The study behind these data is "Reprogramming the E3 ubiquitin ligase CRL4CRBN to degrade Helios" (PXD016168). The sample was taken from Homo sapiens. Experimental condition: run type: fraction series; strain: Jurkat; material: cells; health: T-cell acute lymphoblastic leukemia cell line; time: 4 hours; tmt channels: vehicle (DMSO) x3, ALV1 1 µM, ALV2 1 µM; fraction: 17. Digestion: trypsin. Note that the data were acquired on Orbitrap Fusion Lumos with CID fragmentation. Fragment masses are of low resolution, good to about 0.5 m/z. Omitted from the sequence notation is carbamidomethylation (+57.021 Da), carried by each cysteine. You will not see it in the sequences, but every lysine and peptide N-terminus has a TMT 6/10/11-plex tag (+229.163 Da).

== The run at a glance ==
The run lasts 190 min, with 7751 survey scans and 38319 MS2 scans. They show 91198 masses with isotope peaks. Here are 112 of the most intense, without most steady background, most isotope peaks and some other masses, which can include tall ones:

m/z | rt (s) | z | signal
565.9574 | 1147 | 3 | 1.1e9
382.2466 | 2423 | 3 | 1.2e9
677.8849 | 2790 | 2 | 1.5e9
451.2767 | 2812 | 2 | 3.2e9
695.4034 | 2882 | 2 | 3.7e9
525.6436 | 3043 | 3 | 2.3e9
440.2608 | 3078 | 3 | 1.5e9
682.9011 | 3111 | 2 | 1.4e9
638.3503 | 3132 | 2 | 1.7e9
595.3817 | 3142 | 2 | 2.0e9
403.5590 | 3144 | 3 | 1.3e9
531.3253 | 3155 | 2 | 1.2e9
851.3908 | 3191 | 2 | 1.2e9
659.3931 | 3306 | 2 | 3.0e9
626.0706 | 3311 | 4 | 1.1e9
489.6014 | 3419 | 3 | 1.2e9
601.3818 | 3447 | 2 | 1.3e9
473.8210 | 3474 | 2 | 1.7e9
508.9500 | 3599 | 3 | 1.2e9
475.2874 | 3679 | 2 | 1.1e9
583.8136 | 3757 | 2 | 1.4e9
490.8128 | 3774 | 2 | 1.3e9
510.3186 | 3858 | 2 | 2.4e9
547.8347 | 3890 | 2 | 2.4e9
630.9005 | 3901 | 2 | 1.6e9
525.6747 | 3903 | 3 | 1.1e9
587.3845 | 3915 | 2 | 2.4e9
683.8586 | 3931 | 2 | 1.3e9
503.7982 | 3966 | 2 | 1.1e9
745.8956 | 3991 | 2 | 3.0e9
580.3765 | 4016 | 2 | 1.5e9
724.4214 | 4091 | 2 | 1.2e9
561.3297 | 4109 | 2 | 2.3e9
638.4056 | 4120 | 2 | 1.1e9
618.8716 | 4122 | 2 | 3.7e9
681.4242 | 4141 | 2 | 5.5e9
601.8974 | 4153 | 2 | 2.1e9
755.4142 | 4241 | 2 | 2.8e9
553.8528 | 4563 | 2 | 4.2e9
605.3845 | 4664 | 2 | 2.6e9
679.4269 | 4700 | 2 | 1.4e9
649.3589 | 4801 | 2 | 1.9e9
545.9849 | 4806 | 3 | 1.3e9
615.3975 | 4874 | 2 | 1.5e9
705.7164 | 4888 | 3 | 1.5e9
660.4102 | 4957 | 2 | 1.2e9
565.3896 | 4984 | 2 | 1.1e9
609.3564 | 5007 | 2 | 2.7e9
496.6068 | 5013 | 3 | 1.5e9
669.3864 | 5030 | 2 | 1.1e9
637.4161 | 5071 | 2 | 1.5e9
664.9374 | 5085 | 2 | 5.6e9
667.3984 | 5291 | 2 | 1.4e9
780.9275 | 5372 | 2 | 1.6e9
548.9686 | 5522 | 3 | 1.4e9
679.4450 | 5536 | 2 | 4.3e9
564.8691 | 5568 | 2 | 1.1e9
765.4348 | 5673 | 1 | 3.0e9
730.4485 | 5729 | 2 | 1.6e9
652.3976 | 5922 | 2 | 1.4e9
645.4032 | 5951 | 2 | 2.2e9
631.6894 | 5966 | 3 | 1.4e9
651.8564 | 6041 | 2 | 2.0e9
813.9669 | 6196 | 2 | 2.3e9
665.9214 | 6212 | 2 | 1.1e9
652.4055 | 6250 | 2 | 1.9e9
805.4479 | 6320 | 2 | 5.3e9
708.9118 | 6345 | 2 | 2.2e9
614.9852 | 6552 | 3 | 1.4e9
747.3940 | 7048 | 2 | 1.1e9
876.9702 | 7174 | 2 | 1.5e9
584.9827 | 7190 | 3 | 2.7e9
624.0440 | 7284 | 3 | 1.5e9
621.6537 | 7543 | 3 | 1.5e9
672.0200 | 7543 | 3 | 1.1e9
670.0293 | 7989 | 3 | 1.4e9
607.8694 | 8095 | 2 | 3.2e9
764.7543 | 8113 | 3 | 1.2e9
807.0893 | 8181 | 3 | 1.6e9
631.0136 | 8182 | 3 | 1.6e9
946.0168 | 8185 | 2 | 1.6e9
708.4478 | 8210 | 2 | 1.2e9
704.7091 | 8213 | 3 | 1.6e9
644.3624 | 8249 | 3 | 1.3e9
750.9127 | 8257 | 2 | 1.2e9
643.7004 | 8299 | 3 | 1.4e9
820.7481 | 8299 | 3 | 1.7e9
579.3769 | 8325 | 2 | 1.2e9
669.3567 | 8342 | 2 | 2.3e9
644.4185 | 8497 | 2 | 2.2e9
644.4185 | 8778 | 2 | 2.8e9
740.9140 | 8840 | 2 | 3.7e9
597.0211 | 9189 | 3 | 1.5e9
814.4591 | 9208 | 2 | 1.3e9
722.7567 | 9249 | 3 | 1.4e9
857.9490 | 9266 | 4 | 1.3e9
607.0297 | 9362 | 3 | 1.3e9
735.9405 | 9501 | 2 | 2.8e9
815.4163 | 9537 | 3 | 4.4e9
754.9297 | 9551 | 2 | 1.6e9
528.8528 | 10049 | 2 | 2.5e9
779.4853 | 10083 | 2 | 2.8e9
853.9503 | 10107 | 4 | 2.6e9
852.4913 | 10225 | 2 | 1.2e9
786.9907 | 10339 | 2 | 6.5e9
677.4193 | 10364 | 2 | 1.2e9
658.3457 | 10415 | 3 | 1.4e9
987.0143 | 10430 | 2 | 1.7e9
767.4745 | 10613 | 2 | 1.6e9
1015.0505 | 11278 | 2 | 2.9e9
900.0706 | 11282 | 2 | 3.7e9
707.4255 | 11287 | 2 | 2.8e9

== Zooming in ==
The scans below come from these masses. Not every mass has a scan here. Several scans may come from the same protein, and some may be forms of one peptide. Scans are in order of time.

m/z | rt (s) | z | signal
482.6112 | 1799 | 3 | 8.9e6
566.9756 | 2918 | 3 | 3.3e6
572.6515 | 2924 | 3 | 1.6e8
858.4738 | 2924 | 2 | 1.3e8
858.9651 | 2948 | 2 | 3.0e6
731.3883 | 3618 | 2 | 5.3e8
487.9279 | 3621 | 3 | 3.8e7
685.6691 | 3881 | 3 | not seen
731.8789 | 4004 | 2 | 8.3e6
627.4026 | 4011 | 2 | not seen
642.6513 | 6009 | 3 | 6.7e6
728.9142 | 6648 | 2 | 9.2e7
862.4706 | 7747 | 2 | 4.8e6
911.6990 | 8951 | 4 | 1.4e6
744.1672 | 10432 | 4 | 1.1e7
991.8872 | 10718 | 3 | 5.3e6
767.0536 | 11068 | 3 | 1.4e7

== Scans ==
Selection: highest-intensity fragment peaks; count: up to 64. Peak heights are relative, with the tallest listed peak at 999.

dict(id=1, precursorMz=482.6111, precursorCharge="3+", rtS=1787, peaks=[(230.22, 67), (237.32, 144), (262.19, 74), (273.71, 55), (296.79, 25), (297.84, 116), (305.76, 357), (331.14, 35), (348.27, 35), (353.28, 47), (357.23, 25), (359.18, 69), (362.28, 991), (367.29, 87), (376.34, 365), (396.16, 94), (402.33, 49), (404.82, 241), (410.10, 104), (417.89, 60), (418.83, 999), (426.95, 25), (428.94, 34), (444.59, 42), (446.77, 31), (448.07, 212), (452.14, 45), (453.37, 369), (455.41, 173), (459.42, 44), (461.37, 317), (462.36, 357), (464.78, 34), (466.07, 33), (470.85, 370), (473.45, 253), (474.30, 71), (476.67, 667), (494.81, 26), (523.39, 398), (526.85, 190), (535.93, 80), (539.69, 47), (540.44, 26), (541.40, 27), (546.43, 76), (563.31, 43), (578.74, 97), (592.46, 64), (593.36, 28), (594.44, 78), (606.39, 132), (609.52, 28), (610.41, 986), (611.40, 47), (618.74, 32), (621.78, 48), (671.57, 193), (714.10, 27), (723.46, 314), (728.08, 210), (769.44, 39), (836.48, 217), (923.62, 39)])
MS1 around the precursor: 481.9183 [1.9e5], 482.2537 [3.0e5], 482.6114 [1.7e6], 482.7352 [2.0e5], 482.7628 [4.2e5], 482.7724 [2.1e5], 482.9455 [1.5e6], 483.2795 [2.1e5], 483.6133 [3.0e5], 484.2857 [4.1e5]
Identified fragments: {"y1": 376.34, "y2": 523.39, "y2++": 262.19, "y3": 610.41, "y3++": 305.76, "y5++": 426.95, "y7++": 540.44, "b1": 367.29, "b3": 594.44, "b3++": 297.84, "b5": 836.48, "b5++": 418.83, "b6": 923.62, "b7++": 535.93, "y3-H2O": 592.46, "b6-H2O++": 453.37, "b7-H2O++": 526.85, "y4++ or b4++": 362.28, "b6++ or b2-H2O": 462.36, "y4 or b4": 723.46, "p-H2O+++": 476.67, "y3 13C": 611.40}
Peptide matches: {"HINELSM[Oxidation]K": "99%"}

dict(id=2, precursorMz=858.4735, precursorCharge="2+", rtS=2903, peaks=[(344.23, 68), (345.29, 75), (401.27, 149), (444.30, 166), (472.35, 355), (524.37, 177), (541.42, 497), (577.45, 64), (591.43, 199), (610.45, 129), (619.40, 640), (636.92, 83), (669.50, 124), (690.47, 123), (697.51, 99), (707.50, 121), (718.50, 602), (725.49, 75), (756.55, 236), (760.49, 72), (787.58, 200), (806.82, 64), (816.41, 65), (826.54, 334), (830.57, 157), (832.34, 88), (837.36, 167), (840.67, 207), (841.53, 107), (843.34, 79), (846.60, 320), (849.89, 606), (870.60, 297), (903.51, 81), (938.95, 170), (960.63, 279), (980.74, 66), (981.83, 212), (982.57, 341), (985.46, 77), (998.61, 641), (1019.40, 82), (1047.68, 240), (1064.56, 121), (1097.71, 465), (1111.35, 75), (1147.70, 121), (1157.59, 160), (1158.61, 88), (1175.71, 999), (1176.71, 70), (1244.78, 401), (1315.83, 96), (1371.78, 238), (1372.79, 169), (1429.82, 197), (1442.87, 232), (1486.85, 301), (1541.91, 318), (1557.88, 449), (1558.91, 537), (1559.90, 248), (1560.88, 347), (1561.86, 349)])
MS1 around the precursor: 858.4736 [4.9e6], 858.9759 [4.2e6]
Identified fragments: {"y3": 345.29, "y4": 444.30, "y5": 541.42, "y6": 669.50, "y7": 756.55, "y8": 870.60, "y9": 998.61, "y10": 1097.71, "y11": 1244.78, "y12": 1315.83, "y13": 1372.79, "y14": 1429.82, "b2": 344.23, "b3": 401.27, "b4": 472.35, "b5": 619.40, "b6": 718.50, "b7": 846.60, "b8": 960.63, "b9": 1047.68, "b10": 1175.71, "b12": 1371.78, "b13": 1442.87, "b14": 1541.91, "y5-NH3": 524.37, "y9-H2O": 980.74, "b10-H2O": 1157.59, "a5": 591.43, "a6": 690.47, "a10": 1147.70, "p-H2O++": 849.89, "b10-H2O 13C": 1158.61, "b10 13C": 1176.71}
Peptide matches: {"GGGAFVQNSQPVAVR": "99%"}

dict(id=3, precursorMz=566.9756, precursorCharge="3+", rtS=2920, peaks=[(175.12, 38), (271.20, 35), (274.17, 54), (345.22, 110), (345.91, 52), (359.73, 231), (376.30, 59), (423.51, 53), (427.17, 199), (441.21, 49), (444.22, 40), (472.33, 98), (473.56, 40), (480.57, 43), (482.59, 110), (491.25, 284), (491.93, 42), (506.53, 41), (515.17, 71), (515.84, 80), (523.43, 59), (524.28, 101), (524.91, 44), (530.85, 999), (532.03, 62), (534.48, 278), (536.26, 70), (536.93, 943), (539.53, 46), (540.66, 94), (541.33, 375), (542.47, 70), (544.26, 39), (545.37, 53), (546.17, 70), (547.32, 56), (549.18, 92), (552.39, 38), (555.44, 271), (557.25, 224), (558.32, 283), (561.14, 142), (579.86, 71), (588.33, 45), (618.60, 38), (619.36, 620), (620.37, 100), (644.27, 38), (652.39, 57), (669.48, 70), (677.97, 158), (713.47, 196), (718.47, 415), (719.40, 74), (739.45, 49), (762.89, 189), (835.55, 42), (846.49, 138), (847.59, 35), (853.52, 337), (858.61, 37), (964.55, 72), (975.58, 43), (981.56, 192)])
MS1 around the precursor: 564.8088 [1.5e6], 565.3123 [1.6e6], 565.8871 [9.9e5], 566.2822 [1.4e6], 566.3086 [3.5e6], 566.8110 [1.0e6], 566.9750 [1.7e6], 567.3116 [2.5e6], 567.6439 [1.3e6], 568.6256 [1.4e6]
Compared with scan 2, this peptide measures about 17.03 Da lighter. Recurring here: that scan's b4, b5, b6, b7, y3, y5 and y6. Moved by the same mass: that scan's y8 to 853.52, y9 to 981.56.
Identified fragments: {"y1": 175.12, "y2": 274.17, "y3": 345.22, "y5": 541.33, "y5++": 271.20, "y6": 669.48, "y8": 853.52, "y8++": 427.17, "y9": 981.56, "y9++": 491.25, "y10++": 540.66, "b4": 472.33, "b5": 619.36, "b6": 718.47, "b6++": 359.73, "b7": 846.49, "b9++": 515.84, "b10++": 579.86, "b12++": 677.97, "b13++": 713.47, "b14++": 762.89, "y5-H2O": 523.43, "y5-NH3": 524.28, "y6-NH3": 652.39, "y7-NH3": 739.45, "y9-NH3": 964.55, "p-H2O+++": 561.14, "y5 13C": 542.47, "b5 13C": 620.37, "b6 13C": 719.40, "b7 13C": 847.59}
Peptide matches: {"GGGAFVQN[Ammonia-loss]SQPVAVR": "65%", "GGGAFVQNSQ[Ammonia-loss]PVAVR": "5%"}
The peaks do not settle the modification site.

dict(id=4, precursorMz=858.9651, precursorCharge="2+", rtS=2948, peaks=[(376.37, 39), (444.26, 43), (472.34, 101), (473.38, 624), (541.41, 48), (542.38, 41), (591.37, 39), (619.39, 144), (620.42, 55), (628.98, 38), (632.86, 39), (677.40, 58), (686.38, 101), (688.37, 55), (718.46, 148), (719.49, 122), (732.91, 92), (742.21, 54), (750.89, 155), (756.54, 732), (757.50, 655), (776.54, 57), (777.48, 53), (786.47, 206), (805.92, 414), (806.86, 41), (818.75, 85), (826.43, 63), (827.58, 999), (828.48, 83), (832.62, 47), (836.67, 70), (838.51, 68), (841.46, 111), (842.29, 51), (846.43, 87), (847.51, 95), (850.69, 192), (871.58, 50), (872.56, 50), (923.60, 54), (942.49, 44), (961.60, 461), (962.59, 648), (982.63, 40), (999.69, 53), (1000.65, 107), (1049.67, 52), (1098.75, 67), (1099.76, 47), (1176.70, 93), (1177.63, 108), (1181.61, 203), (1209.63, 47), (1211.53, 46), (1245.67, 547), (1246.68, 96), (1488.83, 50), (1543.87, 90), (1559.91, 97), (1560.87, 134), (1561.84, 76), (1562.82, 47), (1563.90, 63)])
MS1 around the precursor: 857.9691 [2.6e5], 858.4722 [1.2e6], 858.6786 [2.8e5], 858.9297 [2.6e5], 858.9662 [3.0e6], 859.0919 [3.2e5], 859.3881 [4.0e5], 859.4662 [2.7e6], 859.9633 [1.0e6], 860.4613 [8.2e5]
Relative to scan 2, this peptide measures about 0.98 Da heavier. The peaks in common include that scan's b4, b5, b6, b7, y5 and y7.
Identified fragments: {"y5": 541.41, "y7": 756.54, "y8": 871.58, "y9": 999.69, "y10": 1098.75, "y11": 1245.67, "b4": 472.34, "b5": 619.39, "b6": 718.46, "b7": 846.43, "b8": 961.60, "b10": 1176.70, "y9-NH3": 982.63, "a5": 591.37, "b5 13C": 620.42, "y10 13C": 1099.76, "y11 13C": 1246.68}
Peptide matches: {"GGGAFVQN[Deamidated]SQPVAVR": "98%"}

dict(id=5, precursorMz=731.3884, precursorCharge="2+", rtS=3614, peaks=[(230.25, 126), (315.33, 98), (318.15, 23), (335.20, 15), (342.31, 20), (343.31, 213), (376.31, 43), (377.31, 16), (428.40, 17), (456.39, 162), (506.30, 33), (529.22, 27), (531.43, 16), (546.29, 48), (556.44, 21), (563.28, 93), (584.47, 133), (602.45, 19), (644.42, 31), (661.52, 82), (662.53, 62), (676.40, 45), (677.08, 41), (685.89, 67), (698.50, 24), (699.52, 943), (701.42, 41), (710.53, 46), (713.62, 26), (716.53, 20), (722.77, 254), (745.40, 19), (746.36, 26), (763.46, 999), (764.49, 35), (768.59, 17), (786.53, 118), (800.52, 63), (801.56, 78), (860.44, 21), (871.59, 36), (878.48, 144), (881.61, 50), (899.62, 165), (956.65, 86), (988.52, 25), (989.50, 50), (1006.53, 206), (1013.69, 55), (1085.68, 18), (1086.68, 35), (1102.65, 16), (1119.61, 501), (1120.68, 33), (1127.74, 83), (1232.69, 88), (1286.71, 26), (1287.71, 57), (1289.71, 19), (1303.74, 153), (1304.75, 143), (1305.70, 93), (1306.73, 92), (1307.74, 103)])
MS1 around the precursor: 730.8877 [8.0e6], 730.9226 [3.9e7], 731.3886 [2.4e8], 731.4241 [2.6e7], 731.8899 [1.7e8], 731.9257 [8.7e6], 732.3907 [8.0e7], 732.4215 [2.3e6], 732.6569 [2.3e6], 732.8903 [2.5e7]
Identified fragments: {"y2": 335.20, "y4": 506.30, "y5": 563.28, "y6": 676.40, "y7": 763.46, "y8": 878.48, "y9": 1006.53, "y10": 1119.61, "b1": 343.31, "b2": 456.39, "b3": 584.47, "b4": 699.52, "b5": 786.53, "b6": 899.62, "b7": 956.65, "b8": 1013.69, "b9": 1127.74, "b10": 1287.71, "y2-NH3": 318.15, "y5-NH3": 546.29, "y7-H2O": 745.40, "y7-NH3": 746.36, "y8-H2O": 860.44, "y9-H2O": 988.52, "y9-NH3": 989.50, "b5-H2O": 768.59, "b6-H2O": 881.61, "a1": 315.33, "a2": 428.40, "a3": 556.44, "a6": 871.59, "p-H2O++": 722.77, "y7 13C": 764.49, "y10 13C": 1120.68}
Peptide matches: {"ILQDSLGGNCR": "99%"}

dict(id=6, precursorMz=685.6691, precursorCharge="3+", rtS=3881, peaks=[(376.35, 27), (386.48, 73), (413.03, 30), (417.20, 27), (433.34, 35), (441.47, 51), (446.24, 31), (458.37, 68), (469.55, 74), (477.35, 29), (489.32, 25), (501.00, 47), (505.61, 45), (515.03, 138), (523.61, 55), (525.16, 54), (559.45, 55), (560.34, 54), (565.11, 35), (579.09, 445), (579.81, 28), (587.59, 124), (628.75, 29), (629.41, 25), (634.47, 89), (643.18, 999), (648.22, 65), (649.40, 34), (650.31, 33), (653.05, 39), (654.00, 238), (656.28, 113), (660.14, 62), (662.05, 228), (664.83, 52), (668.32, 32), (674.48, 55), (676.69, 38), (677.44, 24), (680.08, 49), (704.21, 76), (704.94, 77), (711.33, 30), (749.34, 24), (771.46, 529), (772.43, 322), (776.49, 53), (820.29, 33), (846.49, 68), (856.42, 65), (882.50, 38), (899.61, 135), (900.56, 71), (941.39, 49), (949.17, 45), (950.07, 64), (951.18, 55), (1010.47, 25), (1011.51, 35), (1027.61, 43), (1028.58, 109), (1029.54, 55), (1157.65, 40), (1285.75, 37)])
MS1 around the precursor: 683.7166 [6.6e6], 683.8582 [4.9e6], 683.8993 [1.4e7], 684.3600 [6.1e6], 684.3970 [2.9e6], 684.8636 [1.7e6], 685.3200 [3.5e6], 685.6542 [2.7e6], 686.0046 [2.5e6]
Identified fragments: {"y3": 417.20, "y5": 559.45, "y6": 674.48, "y7": 771.46, "y7++": 386.48, "y8": 899.61, "y9": 1027.61, "b6": 1028.58, "b7++": 579.09, "b8++": 643.18, "y6-H2O": 656.28, "y7 13C": 772.43, "y8 13C": 900.56, "b6 13C": 1029.54}
Peptide matches: {"HWSDCLQQPDAALER": "99%"}

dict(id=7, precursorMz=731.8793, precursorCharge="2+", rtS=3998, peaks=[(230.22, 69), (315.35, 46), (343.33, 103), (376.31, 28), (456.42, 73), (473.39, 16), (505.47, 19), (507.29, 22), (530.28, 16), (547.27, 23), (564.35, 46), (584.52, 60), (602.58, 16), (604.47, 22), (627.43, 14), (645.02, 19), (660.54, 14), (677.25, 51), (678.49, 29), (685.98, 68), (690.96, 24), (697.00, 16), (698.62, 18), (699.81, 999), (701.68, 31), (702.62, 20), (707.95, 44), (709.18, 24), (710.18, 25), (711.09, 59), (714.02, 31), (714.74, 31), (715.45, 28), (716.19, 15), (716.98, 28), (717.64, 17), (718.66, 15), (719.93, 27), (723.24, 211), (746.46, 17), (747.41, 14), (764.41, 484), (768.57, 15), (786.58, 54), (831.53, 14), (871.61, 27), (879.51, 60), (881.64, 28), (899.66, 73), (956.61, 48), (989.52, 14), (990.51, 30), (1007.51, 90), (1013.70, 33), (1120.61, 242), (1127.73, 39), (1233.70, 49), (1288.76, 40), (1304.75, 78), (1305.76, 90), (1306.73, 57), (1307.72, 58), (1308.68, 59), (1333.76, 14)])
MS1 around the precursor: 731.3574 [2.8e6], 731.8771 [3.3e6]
Compared with scan 5, this peptide measures about 0.98 Da heavier. Shared peaks include that scan's b1, b2, b3, b5, b6, b7 and b8.
Identified fragments: {"y4": 507.29, "y5": 564.35, "y7": 764.41, "y8": 879.51, "y9": 1007.51, "y10": 1120.61, "b1": 343.33, "b2": 456.42, "b3": 584.52, "b5": 786.58, "b6": 899.66, "b7": 956.61, "b8": 1013.70, "b10": 1288.76, "y5-NH3": 547.27, "y7-H2O": 746.46, "y9-H2O": 989.52, "y9-NH3": 990.51, "b5-H2O": 768.57, "b6-H2O": 881.64, "a1": 315.35, "a6": 871.61, "p-H2O++": 723.24}
Peptide matches: {"ILQDSLGGN[Deamidated]CR": "90%"}

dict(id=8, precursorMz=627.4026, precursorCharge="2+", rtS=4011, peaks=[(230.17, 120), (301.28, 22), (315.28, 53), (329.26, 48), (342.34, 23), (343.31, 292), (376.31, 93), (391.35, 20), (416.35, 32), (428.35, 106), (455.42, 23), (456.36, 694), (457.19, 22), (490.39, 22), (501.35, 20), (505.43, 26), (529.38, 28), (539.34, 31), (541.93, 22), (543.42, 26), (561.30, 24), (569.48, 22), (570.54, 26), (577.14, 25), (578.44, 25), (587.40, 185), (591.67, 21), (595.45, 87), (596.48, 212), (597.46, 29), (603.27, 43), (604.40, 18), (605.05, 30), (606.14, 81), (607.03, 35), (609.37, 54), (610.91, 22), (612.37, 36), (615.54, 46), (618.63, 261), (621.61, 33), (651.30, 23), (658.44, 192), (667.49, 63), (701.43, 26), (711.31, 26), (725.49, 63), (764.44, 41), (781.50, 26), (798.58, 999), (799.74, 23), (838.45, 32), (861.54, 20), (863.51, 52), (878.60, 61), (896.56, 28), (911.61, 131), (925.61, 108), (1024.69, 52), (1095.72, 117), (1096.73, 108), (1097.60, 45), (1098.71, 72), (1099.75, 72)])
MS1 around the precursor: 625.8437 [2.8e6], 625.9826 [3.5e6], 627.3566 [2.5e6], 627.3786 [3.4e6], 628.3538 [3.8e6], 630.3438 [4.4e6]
Identified fragments: {"y1": 376.31, "y2": 490.39, "y3": 587.40, "y4": 701.43, "y5": 798.58, "y6": 911.61, "b1": 343.31, "b2": 456.36, "b4": 667.49, "b5": 764.44, "b6": 878.60, "y3-H2O": 569.48, "y5-NH3": 781.50, "b6-NH3": 861.54, "a1": 315.28, "a2": 428.35, "p-H2O++": 618.63, "b2 13C": 457.19, "y5 13C": 799.74}
Peptide matches: {"LIPNPNK": "99%"}

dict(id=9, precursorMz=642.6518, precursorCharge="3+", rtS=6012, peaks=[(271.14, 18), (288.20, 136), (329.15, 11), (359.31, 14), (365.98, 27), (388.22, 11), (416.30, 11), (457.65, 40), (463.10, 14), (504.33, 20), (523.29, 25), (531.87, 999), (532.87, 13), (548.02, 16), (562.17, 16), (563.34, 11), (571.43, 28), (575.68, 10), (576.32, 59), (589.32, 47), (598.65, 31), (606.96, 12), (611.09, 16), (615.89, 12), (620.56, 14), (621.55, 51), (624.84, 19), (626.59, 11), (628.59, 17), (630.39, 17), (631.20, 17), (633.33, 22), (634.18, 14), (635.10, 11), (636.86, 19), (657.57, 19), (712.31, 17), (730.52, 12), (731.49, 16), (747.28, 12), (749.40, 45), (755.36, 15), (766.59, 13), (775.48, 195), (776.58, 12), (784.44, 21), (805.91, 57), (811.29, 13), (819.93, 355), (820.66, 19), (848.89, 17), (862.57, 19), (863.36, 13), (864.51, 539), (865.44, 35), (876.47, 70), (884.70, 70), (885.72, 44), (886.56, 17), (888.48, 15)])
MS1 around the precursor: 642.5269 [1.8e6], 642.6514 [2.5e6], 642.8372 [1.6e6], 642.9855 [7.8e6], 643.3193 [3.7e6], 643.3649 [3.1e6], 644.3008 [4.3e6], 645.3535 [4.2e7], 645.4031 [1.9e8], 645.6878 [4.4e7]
Identified fragments: {"y2": 288.20, "y6": 775.48, "y8++": 531.87, "y9++": 589.32, "y13++": 784.44, "b5": 749.40, "b6": 864.51, "b8++": 576.32, "b12++": 819.93, "b13++": 876.47, "y6 13C": 776.58, "b6 13C": 865.44}
Peptide matches: {"EGFGEDMRPFNELR": "99%"}

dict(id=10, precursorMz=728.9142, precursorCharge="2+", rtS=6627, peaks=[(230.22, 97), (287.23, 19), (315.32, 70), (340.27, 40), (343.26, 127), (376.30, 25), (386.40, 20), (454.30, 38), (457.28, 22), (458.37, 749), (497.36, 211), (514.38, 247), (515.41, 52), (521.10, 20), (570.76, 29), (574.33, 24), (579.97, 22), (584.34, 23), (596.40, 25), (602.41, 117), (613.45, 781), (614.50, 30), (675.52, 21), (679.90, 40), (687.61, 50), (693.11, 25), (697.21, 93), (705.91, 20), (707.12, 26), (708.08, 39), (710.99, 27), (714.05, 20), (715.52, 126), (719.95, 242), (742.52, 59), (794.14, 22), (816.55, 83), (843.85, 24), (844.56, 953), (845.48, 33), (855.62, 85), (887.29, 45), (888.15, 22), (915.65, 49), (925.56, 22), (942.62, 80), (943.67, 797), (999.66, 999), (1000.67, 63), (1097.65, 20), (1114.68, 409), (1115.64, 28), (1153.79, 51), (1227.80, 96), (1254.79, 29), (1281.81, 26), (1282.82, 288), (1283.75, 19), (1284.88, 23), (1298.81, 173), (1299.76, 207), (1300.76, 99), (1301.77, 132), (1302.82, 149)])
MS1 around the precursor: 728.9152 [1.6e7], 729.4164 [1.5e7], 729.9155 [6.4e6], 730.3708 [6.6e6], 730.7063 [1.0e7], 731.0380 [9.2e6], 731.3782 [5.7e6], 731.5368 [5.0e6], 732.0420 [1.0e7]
Identified fragments: {"y4": 514.38, "y5": 613.45, "y6": 742.52, "y7": 855.62, "y8": 942.62, "y9": 999.66, "y10": 1114.68, "b1": 343.26, "b2": 458.37, "b3": 515.41, "b4": 602.41, "b5": 715.52, "b6": 844.56, "b7": 943.67, "b9": 1153.79, "b10": 1282.82, "y2-NH3": 287.23, "y5-NH3": 596.40, "y10-NH3": 1097.65, "b4-H2O": 584.34, "a1": 315.32, "a4": 574.33, "a6": 816.55, "a7": 915.65, "a10": 1254.79, "b3-H2O or y4-NH3": 497.36, "p-H2O++": 719.95, "y5 13C": 614.50, "b6 13C": 845.48, "y9 13C": 1000.67, "y10 13C": 1115.64, "b10 13C": 1283.75}
Peptide matches: {"IDGSLEVPLER": "99%"}

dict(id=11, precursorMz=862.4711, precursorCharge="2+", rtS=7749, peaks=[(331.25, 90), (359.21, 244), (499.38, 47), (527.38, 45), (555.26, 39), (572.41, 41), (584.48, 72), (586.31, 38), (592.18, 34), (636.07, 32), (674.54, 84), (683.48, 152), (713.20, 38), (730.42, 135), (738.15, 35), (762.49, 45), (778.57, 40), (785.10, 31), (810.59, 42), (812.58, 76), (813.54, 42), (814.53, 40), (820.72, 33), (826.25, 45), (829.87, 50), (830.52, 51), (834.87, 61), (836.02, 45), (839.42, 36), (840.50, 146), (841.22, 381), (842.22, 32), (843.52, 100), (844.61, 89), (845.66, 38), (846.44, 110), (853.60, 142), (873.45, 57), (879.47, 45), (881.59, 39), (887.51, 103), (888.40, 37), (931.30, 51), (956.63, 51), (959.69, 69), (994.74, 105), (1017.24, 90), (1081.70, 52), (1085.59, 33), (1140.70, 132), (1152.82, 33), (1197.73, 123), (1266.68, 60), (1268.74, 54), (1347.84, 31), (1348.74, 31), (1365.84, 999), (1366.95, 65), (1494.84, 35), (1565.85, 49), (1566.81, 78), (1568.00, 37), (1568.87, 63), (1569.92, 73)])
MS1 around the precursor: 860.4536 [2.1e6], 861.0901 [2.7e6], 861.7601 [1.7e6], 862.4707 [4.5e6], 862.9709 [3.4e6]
Identified fragments: {"y5": 572.41, "y7": 730.42, "y8": 843.52, "y9": 956.63, "y11": 1140.70, "y12": 1197.73, "y13": 1268.74, "y14": 1365.84, "y14++": 683.48, "b1": 359.21, "b3": 527.38, "b4": 584.48, "b7": 881.59, "b8": 994.74, "b10": 1152.82, "b12": 1266.68, "y5-NH3": 555.26, "y14-H2O": 1347.84, "y14-H2O++": 674.54, "a1": 331.25, "a3": 499.38, "y14 13C": 1366.95}
Peptide matches: {"EPAGPSLLGTGGPWR": "99%"}

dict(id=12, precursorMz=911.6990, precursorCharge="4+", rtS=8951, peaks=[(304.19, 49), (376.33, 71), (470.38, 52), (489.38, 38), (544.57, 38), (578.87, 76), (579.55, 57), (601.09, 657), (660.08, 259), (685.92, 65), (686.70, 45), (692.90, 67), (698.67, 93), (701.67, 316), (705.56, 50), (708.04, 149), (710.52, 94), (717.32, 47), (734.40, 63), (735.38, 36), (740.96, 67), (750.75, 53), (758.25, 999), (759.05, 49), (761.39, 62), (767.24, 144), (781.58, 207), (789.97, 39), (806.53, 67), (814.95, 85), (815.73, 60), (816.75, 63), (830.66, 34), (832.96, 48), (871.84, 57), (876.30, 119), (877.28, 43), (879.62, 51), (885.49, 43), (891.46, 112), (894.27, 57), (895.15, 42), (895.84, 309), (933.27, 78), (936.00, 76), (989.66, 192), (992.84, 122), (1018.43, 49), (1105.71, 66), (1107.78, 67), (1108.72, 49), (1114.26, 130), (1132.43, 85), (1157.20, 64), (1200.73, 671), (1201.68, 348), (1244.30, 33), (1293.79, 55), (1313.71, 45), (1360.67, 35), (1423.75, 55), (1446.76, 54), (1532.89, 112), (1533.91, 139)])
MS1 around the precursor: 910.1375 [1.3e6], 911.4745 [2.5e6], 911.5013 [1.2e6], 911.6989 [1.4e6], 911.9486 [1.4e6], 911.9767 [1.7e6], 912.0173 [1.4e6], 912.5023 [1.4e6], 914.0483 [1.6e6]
Identified fragments: {"y2": 304.19, "y6": 734.40, "y9": 1018.43, "y19+++": 758.25, "y21++": 1244.30, "b6++": 578.87, "b8++": 685.92, "b10++": 814.95, "b13++": 992.84, "b14+++": 708.04, "b22+++": 989.66, "b25+++": 1114.26, "y6-NH3": 717.32, "y6 13C": 735.38}
Peptide matches: {"LKPLMDVDEEIQNHVM[Oxidation]EENGIGEEDER with an M+1 precursor": "95%"}

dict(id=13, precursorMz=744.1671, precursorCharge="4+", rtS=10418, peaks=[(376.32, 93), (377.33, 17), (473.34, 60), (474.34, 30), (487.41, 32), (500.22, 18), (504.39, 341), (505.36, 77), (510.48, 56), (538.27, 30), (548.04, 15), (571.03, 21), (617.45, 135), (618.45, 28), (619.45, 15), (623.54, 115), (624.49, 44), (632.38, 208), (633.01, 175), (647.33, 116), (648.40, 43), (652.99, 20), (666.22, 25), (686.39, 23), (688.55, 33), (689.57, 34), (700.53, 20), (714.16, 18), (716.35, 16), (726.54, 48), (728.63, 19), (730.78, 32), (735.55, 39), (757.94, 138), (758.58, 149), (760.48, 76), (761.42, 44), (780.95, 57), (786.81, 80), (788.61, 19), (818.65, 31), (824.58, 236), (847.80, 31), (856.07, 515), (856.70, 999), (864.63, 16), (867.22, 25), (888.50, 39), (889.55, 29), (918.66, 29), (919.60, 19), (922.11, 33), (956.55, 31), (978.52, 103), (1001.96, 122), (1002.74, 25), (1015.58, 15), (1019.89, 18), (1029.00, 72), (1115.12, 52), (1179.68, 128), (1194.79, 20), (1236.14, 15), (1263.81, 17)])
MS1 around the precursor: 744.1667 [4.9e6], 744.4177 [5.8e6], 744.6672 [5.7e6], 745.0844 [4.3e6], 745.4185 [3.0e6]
Identified fragments: {"y1": 376.32, "y2": 504.39, "y3": 617.45, "y6": 918.66, "y9++": 632.38, "y11++": 730.78, "y12++": 786.81, "b12++": 757.94, "b14++": 856.07, "b16++": 978.52, "y2-NH3": 487.41, "a5": 726.54, "y1 13C": 377.33, "y2 13C": 505.36, "y3 13C": 618.45, "y6 13C": 919.60}
Peptide matches: {"VIPSQEHLNGPLPVPFTN[Deamidated]GEIQK": "75%"}

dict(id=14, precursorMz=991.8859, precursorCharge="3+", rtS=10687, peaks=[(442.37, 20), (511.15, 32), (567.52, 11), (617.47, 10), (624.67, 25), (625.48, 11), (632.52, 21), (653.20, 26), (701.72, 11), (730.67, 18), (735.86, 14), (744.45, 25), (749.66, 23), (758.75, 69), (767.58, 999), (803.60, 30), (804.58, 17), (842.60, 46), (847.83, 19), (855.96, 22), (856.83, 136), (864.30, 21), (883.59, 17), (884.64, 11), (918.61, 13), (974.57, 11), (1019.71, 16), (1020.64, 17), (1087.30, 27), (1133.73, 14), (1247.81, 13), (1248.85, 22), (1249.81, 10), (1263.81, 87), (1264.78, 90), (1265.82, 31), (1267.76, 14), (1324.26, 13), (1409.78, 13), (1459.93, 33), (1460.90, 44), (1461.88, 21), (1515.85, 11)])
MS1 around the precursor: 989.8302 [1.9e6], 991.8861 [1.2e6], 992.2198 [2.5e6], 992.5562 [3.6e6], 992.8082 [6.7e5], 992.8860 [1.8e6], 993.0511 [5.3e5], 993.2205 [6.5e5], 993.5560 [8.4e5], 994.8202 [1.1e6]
Identified fragments: {"y5": 803.60, "y9": 1263.81, "y9++": 632.52, "y11": 1459.93, "y14++": 864.30, "b2": 442.37, "b6": 883.59, "b7": 1020.64, "b7++": 511.15, "b8": 1133.73, "b9": 1247.81, "b9++": 624.67, "b10++": 653.20, "y5 13C": 804.58, "b6 13C": 884.64}
Peptide matches: {"VIPSQEHLNGPLPVPFTN[Deamidated]GEIQK": "98%"}

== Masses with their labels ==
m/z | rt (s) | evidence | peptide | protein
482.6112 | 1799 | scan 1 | HINELSM[Oxidation]K | TBC1D15
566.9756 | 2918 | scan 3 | GGGAFVQN[Ammonia-loss]SQPVAVR (uncertain) | KIF5B, if the peptide is right
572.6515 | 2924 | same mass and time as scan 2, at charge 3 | GGGAFVQNSQPVAVR | KIF5B
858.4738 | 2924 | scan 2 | GGGAFVQNSQPVAVR | KIF5B
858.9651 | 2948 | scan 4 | GGGAFVQN[Deamidated]SQPVAVR | KIF5B
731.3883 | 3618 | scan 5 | ILQDSLGGNCR | KIF5B (or a close relative)
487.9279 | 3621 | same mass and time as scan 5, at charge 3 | ILQDSLGGNCR | KIF5B (or a close relative)
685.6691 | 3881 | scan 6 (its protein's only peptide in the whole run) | HWSDCLQQPDAALER | DOC2A (rests on one peptide)
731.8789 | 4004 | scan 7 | ILQDSLGGN[Deamidated]CR | KIF5B (or a close relative)
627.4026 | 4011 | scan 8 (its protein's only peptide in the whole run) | LIPNPNK | RPP38 (rests on one peptide)
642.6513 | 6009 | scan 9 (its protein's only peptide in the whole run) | EGFGEDMRPFNELR | TANC1 (rests on one peptide)
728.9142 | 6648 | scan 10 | IDGSLEVPLER | INTS13
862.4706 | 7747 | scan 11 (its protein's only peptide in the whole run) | EPAGPSLLGTGGPWR | TET3 (rests on one peptide)
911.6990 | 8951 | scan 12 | LKPLMDVDEEIQNHVM[Oxidation]EENGIGEEDER with an M+1 precursor | PSME4
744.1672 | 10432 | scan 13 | VIPSQEHLNGPLPVPFTN[Deamidated]GEIQK (uncertain) | NHERF1, if the peptide is right
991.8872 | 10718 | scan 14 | VIPSQEHLNGPLPVPFTN[Deamidated]GEIQK | NHERF1
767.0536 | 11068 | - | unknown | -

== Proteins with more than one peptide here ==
- Scans 2, 4, 5 and 7: 2 peptides of Kinesin-1 heavy chain (KIF5B, P33176). These scans cover residues 285-295 and 942-956 of its 963 residues. 1 of the peptides could also come from a close relative. Scan 3 may belong here too.